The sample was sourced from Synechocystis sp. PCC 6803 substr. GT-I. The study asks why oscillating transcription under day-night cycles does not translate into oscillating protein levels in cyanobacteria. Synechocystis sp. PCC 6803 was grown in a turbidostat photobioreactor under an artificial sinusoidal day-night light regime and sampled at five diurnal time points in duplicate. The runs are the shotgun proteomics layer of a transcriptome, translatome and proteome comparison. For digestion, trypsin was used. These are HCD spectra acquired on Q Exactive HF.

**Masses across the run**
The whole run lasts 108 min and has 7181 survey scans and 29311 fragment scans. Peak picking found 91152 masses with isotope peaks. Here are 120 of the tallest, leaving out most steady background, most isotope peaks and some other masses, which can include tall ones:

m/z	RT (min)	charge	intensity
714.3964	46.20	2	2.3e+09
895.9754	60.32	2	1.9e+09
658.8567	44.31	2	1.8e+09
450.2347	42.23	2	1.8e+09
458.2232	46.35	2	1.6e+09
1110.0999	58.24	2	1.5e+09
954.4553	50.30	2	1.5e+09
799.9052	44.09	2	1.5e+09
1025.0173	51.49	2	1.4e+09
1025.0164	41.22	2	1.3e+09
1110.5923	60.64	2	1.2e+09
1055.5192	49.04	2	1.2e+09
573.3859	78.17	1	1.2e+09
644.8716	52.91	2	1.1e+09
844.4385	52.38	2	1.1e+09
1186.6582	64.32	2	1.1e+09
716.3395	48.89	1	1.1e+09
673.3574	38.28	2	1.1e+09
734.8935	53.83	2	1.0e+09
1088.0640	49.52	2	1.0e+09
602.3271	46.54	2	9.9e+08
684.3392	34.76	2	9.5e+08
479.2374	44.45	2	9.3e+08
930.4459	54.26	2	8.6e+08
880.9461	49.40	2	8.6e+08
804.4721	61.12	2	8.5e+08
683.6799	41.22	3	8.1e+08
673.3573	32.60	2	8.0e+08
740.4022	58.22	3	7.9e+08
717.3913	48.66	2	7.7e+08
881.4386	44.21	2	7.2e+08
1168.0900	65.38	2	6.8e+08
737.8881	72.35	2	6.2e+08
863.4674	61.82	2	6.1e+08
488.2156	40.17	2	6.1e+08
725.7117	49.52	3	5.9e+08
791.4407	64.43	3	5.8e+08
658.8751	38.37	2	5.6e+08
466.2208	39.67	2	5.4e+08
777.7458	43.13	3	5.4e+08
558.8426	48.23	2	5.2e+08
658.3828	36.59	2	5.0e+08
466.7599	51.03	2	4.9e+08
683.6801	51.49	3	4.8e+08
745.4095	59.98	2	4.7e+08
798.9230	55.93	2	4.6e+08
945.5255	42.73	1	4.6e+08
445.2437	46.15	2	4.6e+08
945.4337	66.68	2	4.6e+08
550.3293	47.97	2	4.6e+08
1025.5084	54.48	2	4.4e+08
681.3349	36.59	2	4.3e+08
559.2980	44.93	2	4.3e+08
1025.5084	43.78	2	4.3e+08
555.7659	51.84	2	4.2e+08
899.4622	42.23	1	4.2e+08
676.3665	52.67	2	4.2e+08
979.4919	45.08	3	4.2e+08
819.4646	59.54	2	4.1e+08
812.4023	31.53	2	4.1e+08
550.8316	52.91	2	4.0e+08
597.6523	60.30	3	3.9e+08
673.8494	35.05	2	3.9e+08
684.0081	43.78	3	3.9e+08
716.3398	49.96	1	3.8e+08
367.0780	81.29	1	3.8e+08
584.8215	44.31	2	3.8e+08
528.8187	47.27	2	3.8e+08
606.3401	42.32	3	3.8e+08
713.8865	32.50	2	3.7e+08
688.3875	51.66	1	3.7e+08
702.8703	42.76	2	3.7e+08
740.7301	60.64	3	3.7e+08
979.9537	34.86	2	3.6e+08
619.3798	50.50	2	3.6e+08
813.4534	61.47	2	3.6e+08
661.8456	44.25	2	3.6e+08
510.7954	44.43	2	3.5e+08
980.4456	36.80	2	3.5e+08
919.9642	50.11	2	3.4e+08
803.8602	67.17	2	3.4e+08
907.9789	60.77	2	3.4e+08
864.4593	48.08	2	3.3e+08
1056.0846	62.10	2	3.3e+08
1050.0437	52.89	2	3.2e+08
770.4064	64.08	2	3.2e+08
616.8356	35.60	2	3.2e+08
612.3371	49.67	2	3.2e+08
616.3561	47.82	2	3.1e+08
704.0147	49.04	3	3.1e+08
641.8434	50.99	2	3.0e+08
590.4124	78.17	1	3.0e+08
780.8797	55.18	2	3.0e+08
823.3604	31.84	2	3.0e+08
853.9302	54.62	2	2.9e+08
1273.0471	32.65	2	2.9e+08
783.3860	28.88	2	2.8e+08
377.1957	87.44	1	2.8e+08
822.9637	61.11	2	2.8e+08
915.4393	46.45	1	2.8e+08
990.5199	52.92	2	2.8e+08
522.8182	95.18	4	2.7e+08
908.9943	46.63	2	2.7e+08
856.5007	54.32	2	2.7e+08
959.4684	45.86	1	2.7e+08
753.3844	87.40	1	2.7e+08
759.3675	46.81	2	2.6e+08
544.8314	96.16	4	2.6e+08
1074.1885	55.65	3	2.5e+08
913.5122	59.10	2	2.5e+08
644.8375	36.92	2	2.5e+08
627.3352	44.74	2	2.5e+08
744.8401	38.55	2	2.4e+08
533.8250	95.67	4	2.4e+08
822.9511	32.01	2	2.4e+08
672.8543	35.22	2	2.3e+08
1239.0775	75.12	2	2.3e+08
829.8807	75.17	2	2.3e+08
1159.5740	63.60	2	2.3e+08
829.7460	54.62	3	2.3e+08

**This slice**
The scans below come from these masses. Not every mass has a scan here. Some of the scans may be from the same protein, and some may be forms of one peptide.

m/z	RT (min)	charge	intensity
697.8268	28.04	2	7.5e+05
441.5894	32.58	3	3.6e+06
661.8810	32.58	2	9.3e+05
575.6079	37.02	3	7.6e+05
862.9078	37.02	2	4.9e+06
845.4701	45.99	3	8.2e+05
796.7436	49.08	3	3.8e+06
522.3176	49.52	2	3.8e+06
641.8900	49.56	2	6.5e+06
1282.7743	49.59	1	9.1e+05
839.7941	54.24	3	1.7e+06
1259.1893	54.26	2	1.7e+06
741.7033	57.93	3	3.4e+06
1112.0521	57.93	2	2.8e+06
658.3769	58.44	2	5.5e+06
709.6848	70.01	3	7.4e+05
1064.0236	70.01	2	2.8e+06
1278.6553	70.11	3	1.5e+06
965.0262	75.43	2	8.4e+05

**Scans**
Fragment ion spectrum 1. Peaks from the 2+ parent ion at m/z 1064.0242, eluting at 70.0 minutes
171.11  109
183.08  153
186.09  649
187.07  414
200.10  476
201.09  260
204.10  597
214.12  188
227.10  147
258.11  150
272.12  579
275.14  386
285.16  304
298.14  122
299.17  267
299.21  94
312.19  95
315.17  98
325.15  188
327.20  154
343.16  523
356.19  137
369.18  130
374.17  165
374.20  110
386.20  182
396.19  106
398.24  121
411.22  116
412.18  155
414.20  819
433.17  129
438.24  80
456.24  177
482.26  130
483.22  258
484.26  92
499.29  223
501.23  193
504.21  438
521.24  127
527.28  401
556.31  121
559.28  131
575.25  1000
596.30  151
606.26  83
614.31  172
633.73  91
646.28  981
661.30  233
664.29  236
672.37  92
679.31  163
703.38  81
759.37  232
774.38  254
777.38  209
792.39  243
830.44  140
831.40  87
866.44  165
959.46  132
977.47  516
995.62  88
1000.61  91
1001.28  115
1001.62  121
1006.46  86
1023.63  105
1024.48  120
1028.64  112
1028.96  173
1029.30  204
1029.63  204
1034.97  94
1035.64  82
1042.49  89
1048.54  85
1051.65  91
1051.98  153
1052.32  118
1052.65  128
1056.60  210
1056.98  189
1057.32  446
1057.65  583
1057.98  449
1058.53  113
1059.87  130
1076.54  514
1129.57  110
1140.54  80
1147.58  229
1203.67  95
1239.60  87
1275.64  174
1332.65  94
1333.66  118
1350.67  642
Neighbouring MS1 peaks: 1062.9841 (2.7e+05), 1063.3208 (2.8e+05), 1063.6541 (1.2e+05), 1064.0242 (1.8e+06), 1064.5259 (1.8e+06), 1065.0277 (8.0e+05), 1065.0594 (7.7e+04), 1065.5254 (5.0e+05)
Peptide call: AEAAAISYPEFFGTLGQVAQG (0.99)
Protein: 3-phosphoshikimate 1-carboxyvinyltransferase (aroA, Q59975)
Labelled peaks: 183.08 (b2-H2O) | 186.09 (y2-H2O) | 187.07 (y2-NH3) | 201.09 (b2) | 204.10 (y2) | 214.12 (internal AAA) | 258.11 (y3-NH3) | 272.12 (b3) | 275.14 (y3) | 285.16 (internal GQV) | 299.17 (internal LGQ) | 315.17 (a4) | 325.15 (b4-H2O) | 327.20 (internal AAAI) | 343.16 (b4) | 356.19 (y4-H2O) | 374.17 (internal PEF) | 374.20 (y4) | 386.20 (a5) | 396.19 (b5-H2O) | 398.24 (internal LGQV) | 414.20 (b5) | 499.29 (a6) | 521.24 (internal PEFF) | 527.28 (b6) | 559.28 (y6) | 596.30 (b7-H2O) | 614.31 (b7) | 672.37 (y7) | 679.31 (internal PEFFGT) | 759.37 (b8-H2O) | 777.38 (b8) | 830.44 (y9) | 1332.65 (y13-H2O) | 1333.66 (y13-H2O M+1) | 1350.67 (y13)

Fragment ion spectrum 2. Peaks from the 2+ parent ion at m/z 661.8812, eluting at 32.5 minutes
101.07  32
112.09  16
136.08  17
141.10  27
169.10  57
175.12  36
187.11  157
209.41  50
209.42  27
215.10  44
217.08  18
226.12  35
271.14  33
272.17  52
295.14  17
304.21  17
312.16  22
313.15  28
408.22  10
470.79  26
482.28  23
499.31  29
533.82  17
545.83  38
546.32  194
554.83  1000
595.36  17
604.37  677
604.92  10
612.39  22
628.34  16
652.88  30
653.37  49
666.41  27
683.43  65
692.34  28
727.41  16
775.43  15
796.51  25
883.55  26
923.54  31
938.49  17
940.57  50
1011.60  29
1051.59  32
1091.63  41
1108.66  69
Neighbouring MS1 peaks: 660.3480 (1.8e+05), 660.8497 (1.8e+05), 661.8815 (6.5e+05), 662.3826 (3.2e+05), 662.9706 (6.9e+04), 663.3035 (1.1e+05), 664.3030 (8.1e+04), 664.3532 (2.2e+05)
Peptide call: DVPAGSLAIARPR (0.99)
Protein: Bifunctional protein GlmU (glmU, Q55504)
Labelled peaks: 112.09 (immonium R-NH3) | 141.10 (internal PA-CO) | 169.10 (internal PA) | 175.12 (y1) | 187.11 (a2) | 215.10 (b2) | 226.12 (internal PAG) | 272.17 (y2) | 312.16 (b3) | 313.15 (internal PAGS) | 470.79 (y9 2+) | 482.28 (y4-NH3) | 499.31 (y4) | 545.83 (y11-H2O 2+) | 546.32 (y11-NH3 2+) | 554.83 (y11 2+) | 595.36 (y5-NH3) | 604.37 (y12 2+) | 612.39 (y5) | 652.88 (precursor-H2O 2+) | 653.37 (precursor-NH3 2+) | 666.41 (y6-NH3) | 683.43 (y6) | 796.51 (y7) | 883.55 (y8) | 923.54 (y9-NH3) | 940.57 (y9) | 1011.60 (y10) | 1051.59 (b11) | 1091.63 (y11-NH3) | 1108.66 (y11)

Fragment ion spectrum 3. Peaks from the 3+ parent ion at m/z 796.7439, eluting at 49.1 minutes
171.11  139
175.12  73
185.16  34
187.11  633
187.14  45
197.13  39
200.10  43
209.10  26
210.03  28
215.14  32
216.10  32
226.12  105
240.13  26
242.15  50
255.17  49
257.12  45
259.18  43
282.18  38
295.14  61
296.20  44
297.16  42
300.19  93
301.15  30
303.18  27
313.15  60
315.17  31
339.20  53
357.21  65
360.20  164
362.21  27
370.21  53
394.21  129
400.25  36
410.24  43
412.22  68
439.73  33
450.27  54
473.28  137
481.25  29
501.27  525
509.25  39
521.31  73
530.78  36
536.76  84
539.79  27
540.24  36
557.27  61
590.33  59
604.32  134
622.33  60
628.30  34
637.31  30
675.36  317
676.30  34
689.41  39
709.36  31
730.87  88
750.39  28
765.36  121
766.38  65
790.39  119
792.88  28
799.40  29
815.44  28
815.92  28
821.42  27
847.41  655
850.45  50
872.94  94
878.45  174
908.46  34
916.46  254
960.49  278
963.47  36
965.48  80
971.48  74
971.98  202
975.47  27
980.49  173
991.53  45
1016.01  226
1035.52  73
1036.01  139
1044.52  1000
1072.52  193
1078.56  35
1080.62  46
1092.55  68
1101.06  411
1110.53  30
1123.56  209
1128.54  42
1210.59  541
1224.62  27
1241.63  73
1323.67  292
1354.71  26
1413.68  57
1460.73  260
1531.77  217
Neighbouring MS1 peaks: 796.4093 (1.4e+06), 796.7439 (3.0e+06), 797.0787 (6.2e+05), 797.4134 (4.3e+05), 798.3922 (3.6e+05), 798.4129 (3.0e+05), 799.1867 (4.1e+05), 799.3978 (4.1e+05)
Peptide call: SVIGAQSNVAHLSYLGDAMLGQR isolated at M+1 (0.99)
Protein: Bifunctional protein GlmU (glmU, Q55504)
Labelled peaks: 171.11 (internal IG) | 175.12 (y1) | 187.11 (b2) | 200.10 (internal AQ) | 209.10 (internal AH) | 216.10 (internal QS) | 242.15 (internal IGA) | 257.12 (internal GAQ) | 282.18 (b3-H2O) | 300.19 (b3) | 301.15 (internal SNV) | 303.18 (y2) | 339.20 (b4-H2O) | 357.21 (b4) | 360.20 (y3) | 370.21 (internal IGAQ) | 410.24 (b5-H2O) | 473.28 (y4) | 604.32 (y5) | 675.36 (y6) | 730.87 (y13 2+) | 766.38 (y14 2+) | 790.39 (y7) | 815.92 (y15 2+) | 847.41 (y8) | 872.94 (y16 2+) | 916.46 (y17 2+) | 960.49 (y9) | 971.48 (y18-H2O 2+) | 971.98 (y18-NH3 2+) | 980.49 (y18 2+) | 1016.01 (y19 2+) | 1035.52 (y20-H2O 2+) | 1036.01 (y20-NH3 2+) | 1044.52 (y20 2+) | 1092.55 (y21-NH3 2+) | 1101.06 (y21 2+) | 1123.56 (y10) | 1210.59 (y11) | 1323.67 (y12) | 1460.73 (y13) | 1531.77 (y14)

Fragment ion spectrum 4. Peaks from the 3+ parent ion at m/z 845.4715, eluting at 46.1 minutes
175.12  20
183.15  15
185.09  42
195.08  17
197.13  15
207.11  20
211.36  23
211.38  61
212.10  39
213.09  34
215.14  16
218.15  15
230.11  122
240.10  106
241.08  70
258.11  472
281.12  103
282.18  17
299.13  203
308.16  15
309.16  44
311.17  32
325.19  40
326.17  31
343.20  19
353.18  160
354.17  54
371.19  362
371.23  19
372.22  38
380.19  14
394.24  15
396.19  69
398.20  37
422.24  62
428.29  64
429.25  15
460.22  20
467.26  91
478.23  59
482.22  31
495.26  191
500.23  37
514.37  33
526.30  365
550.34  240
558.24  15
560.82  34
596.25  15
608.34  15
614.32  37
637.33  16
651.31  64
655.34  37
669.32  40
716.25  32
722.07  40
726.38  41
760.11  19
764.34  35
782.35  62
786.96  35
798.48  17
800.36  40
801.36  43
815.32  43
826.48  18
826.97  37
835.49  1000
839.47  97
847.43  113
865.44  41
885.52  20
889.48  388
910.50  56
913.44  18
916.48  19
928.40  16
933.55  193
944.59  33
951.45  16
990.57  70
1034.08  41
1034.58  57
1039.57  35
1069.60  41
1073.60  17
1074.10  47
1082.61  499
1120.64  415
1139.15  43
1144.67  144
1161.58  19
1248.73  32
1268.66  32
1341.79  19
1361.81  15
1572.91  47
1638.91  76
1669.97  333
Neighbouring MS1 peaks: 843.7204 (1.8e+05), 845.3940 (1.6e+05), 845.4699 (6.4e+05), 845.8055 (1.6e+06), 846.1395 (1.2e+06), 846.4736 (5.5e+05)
Peptide call: QEIPSNPVPPNLKPLALAEPGPQK (0.99)
Protein: Slr1944 protein (slr1944, P74506)
Labelled peaks: 185.09 (internal PS) | 197.13 (internal PV) | 212.10 (internal NP) | 230.11 (a2) | 240.10 (b2-H2O) | 241.08 (b2-NH3) | 258.11 (b2) | 281.12 (internal PSN-H2O) | 282.18 (internal PLA) | 299.13 (internal PSN) | 309.16 (internal PPN) | 311.17 (internal NPV) | 325.19 (internal PNL) | 343.20 (a3) | 353.18 (b3-H2O) | 354.17 (b3-NH3) | 371.19 (b3) | 372.22 (y3) | 380.19 (internal PGPQ) | 396.19 (internal PSNP) | 398.20 (internal SNPV) | 422.24 (internal PPNL) | 429.25 (y4) | 495.26 (internal PSNPV) | 526.30 (y5) | 550.34 (internal PPNLK) | 560.82 (y11 2+) | 637.33 (y6-H2O) | 651.31 (b6-H2O) | 655.34 (y6) | 669.32 (b6) | 722.07 (y21 3+) | 726.38 (y7) | 786.96 (y15 2+) | 826.48 (y16-H2O 2+) | 826.97 (y16-NH3 2+) | 835.49 (y16 2+) | 839.47 (y8) | 847.43 (b8-H2O) | 865.44 (b8) | 910.50 (y9) | 933.55 (y18 2+) | 990.57 (y19 2+) | 1034.08 (y20 2+) | 1034.58 (y20 2+ M+1) | 1073.60 (y21-H2O 2+) | 1074.10 (y21-NH3 2+) | 1082.61 (y21 2+) | 1120.64 (y11) | 1139.15 (y22 2+) | 1248.73 (y12) | 1268.66 (b12-H2O) | 1361.81 (y13) | 1572.91 (y15) | 1669.97 (y16)

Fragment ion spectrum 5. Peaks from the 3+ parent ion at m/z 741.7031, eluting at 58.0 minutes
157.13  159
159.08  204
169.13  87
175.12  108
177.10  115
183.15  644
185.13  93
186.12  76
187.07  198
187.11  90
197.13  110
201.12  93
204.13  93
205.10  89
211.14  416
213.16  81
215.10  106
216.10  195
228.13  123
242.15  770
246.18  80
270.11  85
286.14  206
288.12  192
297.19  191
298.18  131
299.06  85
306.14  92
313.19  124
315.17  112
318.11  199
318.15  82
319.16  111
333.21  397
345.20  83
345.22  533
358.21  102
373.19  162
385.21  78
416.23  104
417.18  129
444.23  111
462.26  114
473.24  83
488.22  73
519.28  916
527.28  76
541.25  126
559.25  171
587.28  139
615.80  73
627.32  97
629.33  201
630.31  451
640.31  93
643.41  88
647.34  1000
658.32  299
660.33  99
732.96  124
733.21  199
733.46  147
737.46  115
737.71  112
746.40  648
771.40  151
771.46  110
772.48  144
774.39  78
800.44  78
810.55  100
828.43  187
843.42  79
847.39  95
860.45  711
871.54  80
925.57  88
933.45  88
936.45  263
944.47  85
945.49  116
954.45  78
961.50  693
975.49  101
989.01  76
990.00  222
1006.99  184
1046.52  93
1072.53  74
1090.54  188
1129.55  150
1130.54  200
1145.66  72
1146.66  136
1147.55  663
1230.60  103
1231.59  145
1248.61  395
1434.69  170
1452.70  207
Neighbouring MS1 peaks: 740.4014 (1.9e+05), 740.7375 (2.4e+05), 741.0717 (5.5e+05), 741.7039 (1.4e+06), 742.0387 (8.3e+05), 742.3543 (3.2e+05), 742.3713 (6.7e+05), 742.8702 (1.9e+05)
Peptide call: AGLMADVLGFTGETNVQGESVK (0.99)
Protein: Fructose-1,6-bisphosphatase class 1 (fbp, P74324)
Labelled peaks: 159.08 (internal TG) | 177.10 (internal GF-CO) | 187.07 (internal AD) | 187.11 (internal SV) | 205.10 (internal GF) | 213.16 (internal VL) | 215.10 (internal DV) | 216.10 (internal TN) | 228.13 (internal VQ) | 242.15 (b3) | 246.18 (y2) | 270.11 (internal TGE-H2O) | 286.14 (internal ADV) | 288.12 (internal TGE) | 306.14 (internal GFT) | 315.17 (y6-H2O 2+) | 318.11 (internal MAD) | 333.21 (y3) | 345.20 (a4) | 373.19 (b4) | 385.21 (internal DVLG) | 416.23 (a5) | 417.18 (internal MADV) | 444.23 (b5) | 462.26 (y4) | 519.28 (y5) | 541.25 (b6-H2O) | 559.25 (b6) | 615.80 (y12-H2O 2+) | 629.33 (y6-H2O) | 630.31 (y6-NH3) | 640.31 (b7-H2O) | 647.34 (y6) | 658.32 (b7) | 746.40 (y7) | 771.40 (b8) | 774.39 (y15-H2O 2+) | 800.44 (a9) | 828.43 (b9) | 843.42 (y8-NH3) | 860.45 (y8) | 944.47 (y9-NH3) | 961.50 (y9) | 975.49 (b10) | 1072.53 (y10-H2O) | 1090.54 (y10) | 1129.55 (y11-H2O) | 1130.54 (y11-NH3) | 1147.55 (y11) | 1230.60 (y12-H2O) | 1231.59 (y12-NH3) | 1248.61 (y12) | 1434.69 (y14-H2O) | 1452.70 (y14)

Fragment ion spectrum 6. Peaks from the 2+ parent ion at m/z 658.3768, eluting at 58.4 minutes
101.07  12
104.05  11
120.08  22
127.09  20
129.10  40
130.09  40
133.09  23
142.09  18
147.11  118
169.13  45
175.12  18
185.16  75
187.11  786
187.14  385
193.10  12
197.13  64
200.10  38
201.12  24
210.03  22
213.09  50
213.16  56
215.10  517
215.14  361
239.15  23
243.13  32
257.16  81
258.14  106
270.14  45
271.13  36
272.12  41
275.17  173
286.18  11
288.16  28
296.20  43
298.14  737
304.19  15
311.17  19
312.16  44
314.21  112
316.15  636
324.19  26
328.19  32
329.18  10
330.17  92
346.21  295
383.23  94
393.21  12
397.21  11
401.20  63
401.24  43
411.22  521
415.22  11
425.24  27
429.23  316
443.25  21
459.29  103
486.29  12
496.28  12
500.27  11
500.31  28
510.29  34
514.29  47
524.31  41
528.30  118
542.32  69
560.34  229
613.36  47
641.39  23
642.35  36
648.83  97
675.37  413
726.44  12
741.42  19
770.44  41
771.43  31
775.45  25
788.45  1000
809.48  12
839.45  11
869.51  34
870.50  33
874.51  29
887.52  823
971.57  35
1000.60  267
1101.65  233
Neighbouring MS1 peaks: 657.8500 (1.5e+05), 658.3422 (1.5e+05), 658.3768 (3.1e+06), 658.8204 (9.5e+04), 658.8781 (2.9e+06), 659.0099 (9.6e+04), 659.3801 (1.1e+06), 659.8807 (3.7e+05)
Peptide call: DVTLVLDTLAQK (0.99)
Protein: Slr1944 protein (slr1944, P74506)
Labelled peaks: 101.07 (immonium Q) | 129.10 (y1-H2O) | 130.09 (y1-NH3) | 147.11 (y1) | 185.16 (internal LV-CO) | 187.11 (a2) | 187.14 (internal TL-CO) | 197.13 (internal TL-H2O) | 200.10 (internal AQ) | 201.12 (internal VT) | 213.16 (internal LV) | 215.10 (b2) | 215.14 (internal TL) | 257.16 (y2-H2O) | 258.14 (y2-NH3) | 275.17 (y2) | 286.18 (internal TLA) | 288.16 (a3) | 296.20 (internal VTL-H2O) | 298.14 (b3-H2O) | 312.16 (internal LDT-H2O) | 314.21 (internal VTL) | 316.15 (b3) | 328.19 (internal VLD) | 329.18 (y3-NH3) | 330.17 (internal LDT) | 346.21 (y3) | 401.20 (internal DTLA) | 401.24 (a4) | 411.22 (b4-H2O) | 429.23 (b4) | 443.25 (internal LDTL) | 459.29 (y4) | 500.31 (a5) | 510.29 (b5-H2O) | 528.30 (b5) | 560.34 (y5) | 641.39 (b6) | 675.37 (y6) | 770.44 (y7-H2O) | 771.43 (y7-NH3) | 788.45 (y7) | 839.45 (b8-H2O) | 869.51 (y8-H2O) | 870.50 (y8-NH3) | 887.52 (y8) | 1000.60 (y9) | 1101.65 (y10)

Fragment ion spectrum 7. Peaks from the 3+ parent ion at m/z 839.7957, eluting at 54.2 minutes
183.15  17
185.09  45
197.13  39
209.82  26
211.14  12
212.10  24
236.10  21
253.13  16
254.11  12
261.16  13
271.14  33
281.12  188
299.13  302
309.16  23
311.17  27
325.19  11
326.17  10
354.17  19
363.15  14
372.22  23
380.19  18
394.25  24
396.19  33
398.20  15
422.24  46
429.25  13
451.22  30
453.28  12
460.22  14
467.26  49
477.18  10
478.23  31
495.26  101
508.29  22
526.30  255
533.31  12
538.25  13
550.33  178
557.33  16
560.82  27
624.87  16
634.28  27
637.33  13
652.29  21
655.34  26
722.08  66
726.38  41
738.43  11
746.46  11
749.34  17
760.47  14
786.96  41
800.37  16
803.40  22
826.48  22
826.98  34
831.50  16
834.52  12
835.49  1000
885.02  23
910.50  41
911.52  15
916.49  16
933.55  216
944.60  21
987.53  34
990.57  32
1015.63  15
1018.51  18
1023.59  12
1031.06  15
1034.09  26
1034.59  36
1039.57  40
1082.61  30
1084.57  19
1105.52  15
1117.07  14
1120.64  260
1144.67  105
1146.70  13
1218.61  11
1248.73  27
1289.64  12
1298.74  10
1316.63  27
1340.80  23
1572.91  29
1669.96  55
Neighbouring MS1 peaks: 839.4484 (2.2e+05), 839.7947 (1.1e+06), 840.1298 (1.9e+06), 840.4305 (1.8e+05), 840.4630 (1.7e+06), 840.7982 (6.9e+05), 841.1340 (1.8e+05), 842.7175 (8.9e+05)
Relative to scan 4, the neutral mass is about 17.03 Da lighter. The peaks in common include scan 4's y15 2+, y16, y16 2+, y18 2+, y19 2+, y20 2+, y21 2+ and y21 3+. Shifted by that mass: that scan's b3 to 354.17, b6 to 652.29.
Peptide call: [Gln->pyro-Glu]-QEIPSNPVPPNLKPLALAEPGPQK (0.99)
Protein: Slr1944 protein (slr1944, P74506)
Labelled peaks: 183.15 (internal IP-CO) | 185.09 (internal PS) | 197.13 (internal PV) | 211.14 (internal IP) | 212.10 (internal NP) | 281.12 (internal PSN-H2O) | 299.13 (internal PSN) | 309.16 (internal PPN) | 311.17 (internal NPV) | 325.19 (internal PNL) | 326.17 (a3) | 354.17 (b3) | 372.22 (y3) | 380.19 (internal PGPQ) | 396.19 (internal PSNP) | 398.20 (internal SNPV) | 422.24 (internal PPNL) | 429.25 (y4) | 451.22 (b4) | 453.28 (internal PNLK) | 495.26 (internal PSNPV) | 526.30 (y5) | 538.25 (b5) | 550.33 (internal PPNLK) | 560.82 (y11 2+) | 624.87 (y12 2+) | 634.28 (b6-H2O) | 637.33 (y6-H2O) | 652.29 (b6) | 655.34 (y6) | 722.08 (y21 3+) | 726.38 (y7) | 738.43 (y14 2+) | 749.34 (b7) | 786.96 (y15 2+) | 826.48 (y16-H2O 2+) | 826.98 (y16-NH3 2+) | 835.49 (y16 2+) | 885.02 (y17 2+) | 910.50 (y9) | 933.55 (y18 2+) | 990.57 (y19 2+) | 1023.59 (y10) | 1034.09 (y20 2+) | 1034.59 (y20 2+ M+1) | 1082.61 (y21 2+) | 1120.64 (y11) | 1248.73 (y12) | 1572.91 (y15) | 1669.96 (y16)

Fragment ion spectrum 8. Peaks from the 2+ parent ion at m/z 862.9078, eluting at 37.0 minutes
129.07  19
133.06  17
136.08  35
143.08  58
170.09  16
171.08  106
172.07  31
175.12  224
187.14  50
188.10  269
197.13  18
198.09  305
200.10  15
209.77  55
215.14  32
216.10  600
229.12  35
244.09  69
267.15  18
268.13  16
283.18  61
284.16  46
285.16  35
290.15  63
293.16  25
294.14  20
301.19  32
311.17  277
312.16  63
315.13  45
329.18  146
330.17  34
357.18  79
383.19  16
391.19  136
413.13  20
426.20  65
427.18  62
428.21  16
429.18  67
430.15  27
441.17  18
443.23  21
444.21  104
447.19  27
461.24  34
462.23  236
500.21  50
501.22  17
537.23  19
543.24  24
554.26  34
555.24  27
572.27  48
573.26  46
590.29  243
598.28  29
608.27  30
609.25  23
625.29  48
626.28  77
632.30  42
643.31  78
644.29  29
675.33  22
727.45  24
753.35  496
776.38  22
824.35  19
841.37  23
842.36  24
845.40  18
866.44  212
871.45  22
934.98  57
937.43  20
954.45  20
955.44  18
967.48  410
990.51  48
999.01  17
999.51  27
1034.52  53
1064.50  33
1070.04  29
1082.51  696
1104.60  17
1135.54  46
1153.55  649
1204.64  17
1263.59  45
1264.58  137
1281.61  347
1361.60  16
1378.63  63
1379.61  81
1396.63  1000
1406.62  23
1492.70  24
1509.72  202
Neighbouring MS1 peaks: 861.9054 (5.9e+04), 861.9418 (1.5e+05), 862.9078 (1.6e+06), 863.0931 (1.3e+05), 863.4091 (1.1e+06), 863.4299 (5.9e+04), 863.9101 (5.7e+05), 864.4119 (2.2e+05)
Peptide call: NTIDQADTLYQATDR (0.99)
Protein: Slr1944 protein (slr1944, P74506)
Labelled peaks: 136.08 (immonium Y) | 175.12 (y1) | 187.14 (internal TI-CO) | 188.10 (a2) | 197.13 (internal TI-H2O) | 198.09 (b2-H2O) | 200.10 (internal QA) | 215.14 (internal TI) | 216.10 (b2) | 229.12 (internal ID) | 244.09 (internal DQ) | 290.15 (y2) | 301.19 (a3) | 311.17 (b3-H2O) | 312.16 (b3-NH3) | 315.13 (internal DQA) | 329.18 (b3) | 330.17 (internal TID) | 357.18 (internal IDQ) | 391.19 (y3) | 426.20 (b4-H2O) | 427.18 (b4-NH3) | 428.21 (internal IDQA) | 430.15 (internal DQAD) | 444.21 (b4) | 462.23 (y4) | 554.26 (b5-H2O) | 555.24 (b5-NH3) | 572.27 (b5) | 573.26 (y5-NH3) | 590.29 (y5) | 625.29 (b6-H2O) | 626.28 (b6-NH3) | 632.30 (y11-H2O 2+) | 643.31 (b6) | 753.35 (y6) | 841.37 (b8-H2O) | 842.36 (b8-NH3) | 866.44 (y7) | 954.45 (b9-H2O) | 955.44 (b9-NH3) | 967.48 (y8) | 1064.50 (y9-H2O) | 1082.51 (y9) | 1153.55 (y10) | 1263.59 (b11) | 1264.58 (y11-NH3) | 1281.61 (y11) | 1378.63 (y12-H2O) | 1379.61 (y12-NH3) | 1396.63 (y12) | 1492.70 (y13-NH3) | 1509.72 (y13)
Likely interfering peptide: STQTTTITLTGDDLQK, 2+, precursor 861.94. Ions: 675.33 (y6) | 776.38 (y7) | 990.51 (y9) | 1204.64 (y11)

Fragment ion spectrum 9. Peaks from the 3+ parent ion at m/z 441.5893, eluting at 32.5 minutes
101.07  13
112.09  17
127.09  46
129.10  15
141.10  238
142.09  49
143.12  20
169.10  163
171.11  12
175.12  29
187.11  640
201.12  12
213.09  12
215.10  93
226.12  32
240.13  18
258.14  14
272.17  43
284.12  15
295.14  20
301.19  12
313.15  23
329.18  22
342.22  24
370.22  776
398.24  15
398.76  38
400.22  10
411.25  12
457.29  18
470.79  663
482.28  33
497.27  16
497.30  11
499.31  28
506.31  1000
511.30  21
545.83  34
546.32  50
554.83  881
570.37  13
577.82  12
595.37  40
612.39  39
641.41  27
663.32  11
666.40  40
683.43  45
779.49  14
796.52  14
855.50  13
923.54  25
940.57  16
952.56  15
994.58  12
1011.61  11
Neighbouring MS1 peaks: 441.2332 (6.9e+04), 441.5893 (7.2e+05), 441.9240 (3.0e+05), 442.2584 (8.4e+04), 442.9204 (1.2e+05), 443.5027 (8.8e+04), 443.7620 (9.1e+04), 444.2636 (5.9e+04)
Same neutral mass as scan 2, in a different charge state and at about the same time. Shared peaks include scan 2's y4, y5, y6, y7, y9, y9 2+, y10 and y11 2+.
Peptide call: DVPAGSLAIARPR (0.99)
Protein: Bifunctional protein GlmU (glmU, Q55504)
Labelled peaks: 112.09 (immonium R-NH3) | 141.10 (internal PA-CO) | 169.10 (internal PA) | 175.12 (y1) | 187.11 (a2) | 201.12 (internal SL) | 215.10 (b2) | 226.12 (internal PAG) | 240.13 (internal GSL-H2O) | 258.14 (internal GSL) | 272.17 (y2) | 313.15 (internal PAGS) | 329.18 (internal AGSL) | 342.22 (y6 2+) | 370.22 (y11 3+) | 398.76 (y7 2+) | 411.25 (y3-NH3) | 470.79 (y9 2+) | 482.28 (y4-NH3) | 497.27 (internal PAGSLA) | 497.30 (y10-H2O 2+) | 499.31 (y4) | 506.31 (y10 2+) | 545.83 (y11-H2O 2+) | 546.32 (y11-NH3 2+) | 554.83 (y11 2+) | 595.37 (y5-NH3) | 612.39 (y5) | 666.40 (y6-NH3) | 683.43 (y6) | 779.49 (y7-NH3) | 796.52 (y7) | 923.54 (y9-NH3) | 940.57 (y9) | 994.58 (y10-NH3) | 1011.61 (y10)

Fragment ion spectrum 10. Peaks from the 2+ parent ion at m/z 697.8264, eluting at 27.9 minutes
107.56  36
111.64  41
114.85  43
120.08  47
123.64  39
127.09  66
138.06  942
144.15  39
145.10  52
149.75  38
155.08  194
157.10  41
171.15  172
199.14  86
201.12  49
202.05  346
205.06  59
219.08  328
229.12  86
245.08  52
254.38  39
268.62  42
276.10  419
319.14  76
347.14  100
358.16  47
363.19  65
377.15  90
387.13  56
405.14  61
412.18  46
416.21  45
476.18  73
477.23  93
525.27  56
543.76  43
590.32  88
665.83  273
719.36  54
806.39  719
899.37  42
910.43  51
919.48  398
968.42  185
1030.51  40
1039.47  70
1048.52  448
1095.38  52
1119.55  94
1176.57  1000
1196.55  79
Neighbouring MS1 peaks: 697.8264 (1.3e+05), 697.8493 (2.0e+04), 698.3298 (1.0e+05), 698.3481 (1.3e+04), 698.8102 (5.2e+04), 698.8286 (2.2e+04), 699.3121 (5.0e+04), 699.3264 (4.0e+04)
Peptide call: AM[Oxidation]GAEISELNSEK (0.99)
Protein: 3-phosphoshikimate 1-carboxyvinyltransferase (aroA, Q59975)
Labelled peaks: 155.08 (b2-CH4SO) | 201.12 (internal IS) | 205.06 (internal M[Oxidation]G) | 219.08 (b2) | 276.10 (b3) | 319.14 (a4) | 347.14 (b4) | 363.19 (y3) | 405.14 (internal M[Oxidation]GAE) | 476.18 (b5) | 477.23 (y4) | 525.27 (b6-CH4SO) | 590.32 (y5) | 665.83 (precursor-CH4SO 2+) | 719.36 (y6) | 806.39 (y7) | 919.48 (y8) | 1030.51 (y9-H2O) | 1048.52 (y9) | 1119.55 (y10) | 1176.57 (y11)

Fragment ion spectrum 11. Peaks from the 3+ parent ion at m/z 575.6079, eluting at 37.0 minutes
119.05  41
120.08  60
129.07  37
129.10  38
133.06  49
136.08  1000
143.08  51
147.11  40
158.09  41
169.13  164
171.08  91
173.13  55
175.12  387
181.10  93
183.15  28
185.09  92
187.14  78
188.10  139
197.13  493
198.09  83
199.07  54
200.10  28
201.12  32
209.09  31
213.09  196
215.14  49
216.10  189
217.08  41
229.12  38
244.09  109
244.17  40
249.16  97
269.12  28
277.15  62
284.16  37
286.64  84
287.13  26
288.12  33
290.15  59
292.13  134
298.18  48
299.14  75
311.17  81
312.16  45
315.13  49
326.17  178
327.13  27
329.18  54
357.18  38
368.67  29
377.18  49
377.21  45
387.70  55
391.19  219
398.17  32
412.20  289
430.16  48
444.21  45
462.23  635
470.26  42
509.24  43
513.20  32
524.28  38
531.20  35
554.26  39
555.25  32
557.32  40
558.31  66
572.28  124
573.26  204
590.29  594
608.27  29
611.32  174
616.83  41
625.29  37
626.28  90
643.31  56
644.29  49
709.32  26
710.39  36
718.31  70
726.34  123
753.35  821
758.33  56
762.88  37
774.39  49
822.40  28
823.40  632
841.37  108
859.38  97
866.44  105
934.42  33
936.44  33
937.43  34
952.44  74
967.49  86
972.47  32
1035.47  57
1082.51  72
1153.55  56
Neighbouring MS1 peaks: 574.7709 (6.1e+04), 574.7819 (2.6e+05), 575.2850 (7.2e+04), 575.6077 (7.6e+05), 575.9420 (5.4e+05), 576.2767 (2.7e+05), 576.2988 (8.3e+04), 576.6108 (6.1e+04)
The same neutral mass as scan 8, in a different charge state and at about the same time. The peaks in common include scan 8's y3, y4, y5, y6, y7, y8, y9 and y10.
Peptide call: NTIDQADTLYQATDR (0.99)
Protein: Slr1944 protein (slr1944, P74506)
Labelled peaks: 136.08 (immonium Y) | 158.09 (y1-NH3) | 175.12 (y1) | 187.14 (internal TI-CO) | 188.10 (a2) | 197.13 (internal TI-H2O) | 198.09 (b2-H2O) | 199.07 (b2-NH3) | 200.10 (internal QA) | 201.12 (internal ID-CO) | 215.14 (internal TI) | 216.10 (b2) | 217.08 (internal DT) | 229.12 (internal ID) | 244.09 (internal DQ) | 249.16 (internal LY-CO) | 277.15 (internal LY) | 286.64 (y5-H2O 2+) | 287.13 (y5-NH3 2+) | 288.12 (internal ADT) | 290.15 (y2) | 292.13 (internal YQ) | 311.17 (b3-H2O) | 312.16 (b3-NH3) | 315.13 (internal DQA) | 329.18 (b3) | 357.18 (internal IDQ) | 368.67 (y6-NH3 2+) | 377.18 (y6 2+) | 391.19 (y3) | 430.16 (internal DQAD) | 444.21 (b4) | 462.23 (y4) | 554.26 (b5-H2O) | 555.25 (b5-NH3) | 573.26 (y5-NH3) | 590.29 (y5) | 625.29 (b6-H2O) | 626.28 (b6-NH3) | 643.31 (b6) | 753.35 (y6) | 758.33 (b7) | 841.37 (b8-H2O) | 859.38 (b8) | 866.44 (y7) | 967.49 (y8) | 972.47 (b9) | 1082.51 (y9) | 1153.55 (y10)

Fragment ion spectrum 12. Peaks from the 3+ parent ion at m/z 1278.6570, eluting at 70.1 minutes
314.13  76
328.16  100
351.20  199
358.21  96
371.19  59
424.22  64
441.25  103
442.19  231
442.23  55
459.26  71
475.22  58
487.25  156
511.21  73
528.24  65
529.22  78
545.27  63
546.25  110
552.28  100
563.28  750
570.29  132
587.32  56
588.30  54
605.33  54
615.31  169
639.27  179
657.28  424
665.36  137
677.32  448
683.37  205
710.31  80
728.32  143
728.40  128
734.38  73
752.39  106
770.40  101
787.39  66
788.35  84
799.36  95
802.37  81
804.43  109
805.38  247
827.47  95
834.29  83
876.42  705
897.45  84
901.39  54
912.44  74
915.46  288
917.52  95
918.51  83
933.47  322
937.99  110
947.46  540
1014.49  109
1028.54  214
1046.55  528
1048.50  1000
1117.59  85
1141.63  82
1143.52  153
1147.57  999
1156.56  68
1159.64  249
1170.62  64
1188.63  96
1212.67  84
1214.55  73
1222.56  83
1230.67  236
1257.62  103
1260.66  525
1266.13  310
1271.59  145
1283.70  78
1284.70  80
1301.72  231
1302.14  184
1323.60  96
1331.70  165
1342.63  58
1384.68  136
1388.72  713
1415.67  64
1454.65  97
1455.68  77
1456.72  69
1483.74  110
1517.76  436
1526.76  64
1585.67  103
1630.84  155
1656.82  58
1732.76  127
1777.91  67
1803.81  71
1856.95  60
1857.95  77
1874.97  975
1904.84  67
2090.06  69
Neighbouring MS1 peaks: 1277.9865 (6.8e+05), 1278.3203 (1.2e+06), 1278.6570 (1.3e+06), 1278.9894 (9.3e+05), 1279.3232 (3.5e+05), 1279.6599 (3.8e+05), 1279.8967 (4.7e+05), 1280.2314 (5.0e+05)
Peptide call: EIAQQLSYIIAAPTDQSQPFLEGAIVTAAQNPDGFK isolated at M+2 (0.98)
Protein: Slr1944 protein (slr1944, P74506)
Labelled peaks: 314.13 (internal PTD) | 328.16 (internal AQQ) | 351.20 (y3) | 358.21 (internal PFL) | 371.19 (internal LEGA) | 424.22 (b4-H2O) | 441.25 (internal IAQQ) | 442.19 (internal PTDQ) | 442.23 (b4) | 487.25 (internal PFLE) | 529.22 (internal PTDQS) | 545.27 (y5-H2O) | 546.25 (y5-NH3) | 552.28 (b5-H2O) | 563.28 (y5) | 570.29 (b5) | 615.31 (internal PFLEGA) | 657.28 (internal PTDQSQ) | 665.36 (b6-H2O) | 677.32 (y6) | 683.37 (b6) | 752.39 (b7-H2O) | 770.40 (b7) | 788.35 (y7-NH3) | 805.38 (y7) | 876.42 (y8) | 915.46 (b8-H2O) | 933.47 (b8) | 937.99 (y18 2+) | 947.46 (y9) | 1028.54 (b9-H2O) | 1046.55 (b9) | 1048.50 (y10) | 1141.63 (b10-H2O) | 1147.57 (y11) | 1159.64 (b10) | 1212.67 (b11-H2O) | 1230.67 (b11) | 1257.62 (y24-NH3 2+) | 1260.66 (y12) | 1266.13 (y24 2+) | 1283.70 (b12-H2O) | 1284.70 (b12-H2O M+1) | 1301.72 (b12) | 1331.70 (y13) | 1388.72 (y14) | 1517.76 (y15) | 1630.84 (y16) | 1777.91 (y17) | 1856.95 (y18-H2O) | 1857.95 (y18-NH3) | 1874.97 (y18) | 2090.06 (y20)

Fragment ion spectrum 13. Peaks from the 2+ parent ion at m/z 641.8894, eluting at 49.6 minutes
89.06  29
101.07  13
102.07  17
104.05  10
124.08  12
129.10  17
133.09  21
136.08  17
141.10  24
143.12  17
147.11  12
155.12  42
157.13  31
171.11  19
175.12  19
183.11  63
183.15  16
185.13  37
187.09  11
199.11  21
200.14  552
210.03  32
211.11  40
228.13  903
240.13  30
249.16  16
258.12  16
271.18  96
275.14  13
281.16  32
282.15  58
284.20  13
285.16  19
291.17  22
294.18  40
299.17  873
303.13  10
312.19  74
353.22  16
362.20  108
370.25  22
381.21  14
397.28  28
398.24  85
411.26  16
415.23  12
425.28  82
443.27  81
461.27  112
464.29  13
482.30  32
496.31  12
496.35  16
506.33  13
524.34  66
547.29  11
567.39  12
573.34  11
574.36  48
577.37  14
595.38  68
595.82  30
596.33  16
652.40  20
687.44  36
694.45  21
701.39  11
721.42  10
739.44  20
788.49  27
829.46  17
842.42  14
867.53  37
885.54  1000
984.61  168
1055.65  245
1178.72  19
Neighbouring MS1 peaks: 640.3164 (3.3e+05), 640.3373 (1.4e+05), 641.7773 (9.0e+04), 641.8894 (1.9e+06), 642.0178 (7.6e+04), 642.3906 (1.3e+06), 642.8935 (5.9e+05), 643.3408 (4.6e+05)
Peptide call: NLAVPTLIVAGSK (0.99)
Protein: Slr1944 protein (slr1944, P74506)
Labelled peaks: 129.10 (y1-H2O) | 143.12 (internal AV-CO) | 147.11 (y1) | 157.13 (internal LA-CO) | 171.11 (internal AV) | 185.13 (internal LA) | 199.11 (internal PT) | 200.14 (a2) | 211.11 (b2-NH3) | 228.13 (b2) | 271.18 (a3) | 281.16 (b3-H2O) | 282.15 (b3-NH3) | 284.20 (internal LAV) | 291.17 (y3) | 294.18 (internal PTL-H2O) | 299.17 (b3) | 312.19 (internal PTL) | 362.20 (y4) | 370.25 (a4) | 381.21 (b4-NH3) | 397.28 (internal LIVA) | 398.24 (b4) | 411.26 (internal VPTL) | 425.28 (internal PTLI) | 443.27 (y9 2+) | 461.27 (y5) | 524.34 (internal PTLIV) | 574.36 (y6) | 595.38 (internal PTLIVA) | 687.44 (y7) | 788.49 (y8) | 867.53 (y9-H2O) | 885.54 (y9) | 984.61 (y10) | 1055.65 (y11)

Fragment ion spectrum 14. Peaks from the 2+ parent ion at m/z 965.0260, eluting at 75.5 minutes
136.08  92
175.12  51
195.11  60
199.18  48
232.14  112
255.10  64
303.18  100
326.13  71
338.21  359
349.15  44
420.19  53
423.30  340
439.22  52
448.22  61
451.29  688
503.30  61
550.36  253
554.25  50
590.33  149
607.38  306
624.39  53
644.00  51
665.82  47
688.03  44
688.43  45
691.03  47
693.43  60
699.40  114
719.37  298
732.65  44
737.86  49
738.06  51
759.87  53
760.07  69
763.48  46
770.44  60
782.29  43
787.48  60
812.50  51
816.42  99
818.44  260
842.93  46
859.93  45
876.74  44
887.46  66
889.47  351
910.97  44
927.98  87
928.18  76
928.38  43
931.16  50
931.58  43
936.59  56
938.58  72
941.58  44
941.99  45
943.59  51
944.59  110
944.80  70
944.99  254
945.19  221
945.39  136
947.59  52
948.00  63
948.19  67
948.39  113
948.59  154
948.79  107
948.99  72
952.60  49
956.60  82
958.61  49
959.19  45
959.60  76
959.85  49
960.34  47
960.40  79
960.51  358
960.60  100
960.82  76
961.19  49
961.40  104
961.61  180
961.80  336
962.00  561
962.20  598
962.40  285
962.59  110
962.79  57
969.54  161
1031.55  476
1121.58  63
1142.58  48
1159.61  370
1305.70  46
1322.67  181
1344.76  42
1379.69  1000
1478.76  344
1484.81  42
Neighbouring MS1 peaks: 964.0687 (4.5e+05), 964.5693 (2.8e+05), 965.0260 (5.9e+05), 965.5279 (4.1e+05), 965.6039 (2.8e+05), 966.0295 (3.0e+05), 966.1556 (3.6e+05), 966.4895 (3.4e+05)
Peptide call: [Gln->pyro-Glu]-QILIVGYQAAAVESSLAGR (0.99)
Protein: Bifunctional protein GlmU (glmU, Q55504)
Labelled peaks: 136.08 (immonium Y) | 175.12 (y1) | 232.14 (y2) | 303.18 (y3) | 338.21 (b3) | 349.15 (internal GYQ) | 420.19 (internal GYQA) | 423.30 (a4) | 448.22 (internal VGYQ) | 451.29 (b4) | 503.30 (y5) | 550.36 (b5) | 590.33 (y6) | 607.38 (b6) | 719.37 (y7) | 770.44 (b7) | 818.44 (y8) | 889.47 (y9) | 960.51 (y10) | 969.54 (b9) | 1031.55 (y11) | 1142.58 (y12-NH3) | 1159.61 (y12) | 1322.67 (y13) | 1379.69 (y14) | 1478.76 (y15)

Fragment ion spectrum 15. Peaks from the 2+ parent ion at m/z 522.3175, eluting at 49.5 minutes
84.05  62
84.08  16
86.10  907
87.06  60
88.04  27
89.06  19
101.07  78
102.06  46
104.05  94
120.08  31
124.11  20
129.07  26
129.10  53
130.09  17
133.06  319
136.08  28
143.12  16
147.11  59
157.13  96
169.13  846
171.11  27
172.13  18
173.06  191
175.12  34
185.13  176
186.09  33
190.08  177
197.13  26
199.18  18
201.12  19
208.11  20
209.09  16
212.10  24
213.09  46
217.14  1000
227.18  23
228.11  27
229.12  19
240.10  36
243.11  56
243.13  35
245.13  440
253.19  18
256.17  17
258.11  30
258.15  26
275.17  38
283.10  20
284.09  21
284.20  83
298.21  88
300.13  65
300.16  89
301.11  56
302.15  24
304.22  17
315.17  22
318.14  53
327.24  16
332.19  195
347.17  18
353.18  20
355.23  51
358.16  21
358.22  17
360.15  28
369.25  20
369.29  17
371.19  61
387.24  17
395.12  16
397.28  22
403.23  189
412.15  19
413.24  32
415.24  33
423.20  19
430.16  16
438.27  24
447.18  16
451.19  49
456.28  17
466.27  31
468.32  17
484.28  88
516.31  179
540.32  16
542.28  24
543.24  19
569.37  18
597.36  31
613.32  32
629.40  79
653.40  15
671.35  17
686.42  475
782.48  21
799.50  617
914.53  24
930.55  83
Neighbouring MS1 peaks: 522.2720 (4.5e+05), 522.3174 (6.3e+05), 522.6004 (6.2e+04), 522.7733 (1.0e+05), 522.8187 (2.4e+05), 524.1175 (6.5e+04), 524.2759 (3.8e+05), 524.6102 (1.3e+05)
Peptide call: LMLGLLAGQK (0.99)
Protein: 3-phosphoshikimate 1-carboxyvinyltransferase (aroA, Q59975)
Labelled peaks: 84.05 (immonium Q-NH3) | 84.08 (immonium K-NH3) | 86.10 (immonium L/I) | 101.07 (immonium Q) | 104.05 (immonium M) | 129.07 (internal AG) | 129.10 (y1-H2O) | 130.09 (y1-NH3) | 143.12 (internal LG-CO) | 147.11 (y1) | 171.11 (internal LG) | 186.09 (internal GQ) | 199.18 (internal LL-CO) | 217.14 (a2) | 227.18 (internal LL) | 245.13 (b2) | 258.15 (y2-NH3) | 275.17 (y2) | 284.20 (internal LGL) | 302.15 (internal MLG) | 315.17 (y3-NH3) | 332.19 (y3) | 355.23 (internal GLLA) | 358.22 (b3) | 387.24 (a4) | 397.28 (internal LGLL) | 403.23 (y4) | 415.24 (b4) | 516.31 (y5) | 629.40 (y6) | 686.42 (y7) | 782.48 (y8-NH3) | 799.50 (y8) | 930.55 (y9)
Likely interfering peptide: LALADLEQGN, 2+, precursor 522.27. Ions: 133.06 (y1) | 185.13 (b2) | 190.08 (y2) | 298.21 (b3) | 318.14 (y3) | 369.25 (b4) | 447.18 (y4) | 484.28 (b5) | 597.36 (b6)

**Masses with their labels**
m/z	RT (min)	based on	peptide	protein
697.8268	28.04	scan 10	AM[Oxidation]GAEISELNSEK	aroA
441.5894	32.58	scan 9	DVPAGSLAIARPR	glmU
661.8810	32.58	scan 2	DVPAGSLAIARPR	glmU
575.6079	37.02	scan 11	NTIDQADTLYQATDR	Slr1944 protein (P74506)
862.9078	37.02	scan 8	NTIDQADTLYQATDR	Slr1944 protein (P74506)
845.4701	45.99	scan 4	QEIPSNPVPPNLKPLALAEPGPQK	Slr1944 protein (P74506)
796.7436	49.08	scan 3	SVIGAQSNVAHLSYLGDAMLGQR isolated at M+1	glmU
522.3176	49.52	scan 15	LMLGLLAGQK	aroA
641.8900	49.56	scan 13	NLAVPTLIVAGSK	Slr1944 protein (P74506)
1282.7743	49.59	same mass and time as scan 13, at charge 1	NLAVPTLIVAGSK	Slr1944 protein (P74506)
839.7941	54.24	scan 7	[Gln->pyro-Glu]-QEIPSNPVPPNLKPLALAEPGPQK	Slr1944 protein (P74506)
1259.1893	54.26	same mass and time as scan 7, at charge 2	[Gln->pyro-Glu]-QEIPSNPVPPNLKPLALAEPGPQK	Slr1944 protein (P74506)
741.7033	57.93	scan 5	AGLMADVLGFTGETNVQGESVK	fbp
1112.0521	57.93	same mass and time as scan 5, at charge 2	AGLMADVLGFTGETNVQGESVK	fbp
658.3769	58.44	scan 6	DVTLVLDTLAQK	Slr1944 protein (P74506)
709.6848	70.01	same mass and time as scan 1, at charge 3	AEAAAISYPEFFGTLGQVAQG	aroA
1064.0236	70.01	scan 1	AEAAAISYPEFFGTLGQVAQG	aroA
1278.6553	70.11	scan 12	EIAQQLSYIIAAPTDQSQPFLEGAIVTAAQNPDGFK isolated at M+2	Slr1944 protein (P74506)
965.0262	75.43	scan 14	[Gln->pyro-Glu]-QILIVGYQAAAVESSLAGR	glmU

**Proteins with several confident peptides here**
- Scans 1, 10 and 15: 3 peptides of 3-phosphoshikimate 1-carboxyvinyltransferase (aroA, Q59975). These scans cover residues 73-85, 114-123 and 427-447 of its 447 residues.
- Scans 2, 3, 9 and 14: 3 peptides of Bifunctional protein GlmU (glmU, Q55504). These scans cover residues 47-65, 349-371 and 426-438 of its 456 residues.
- Scans 4, 6, 7, 8, 11, 12 and 13: 5 peptides of Slr1944 protein (slr1944, P74506). These scans cover residues 102-137, 159-173, 181-204, 299-310 and 412-424 of its 538 residues.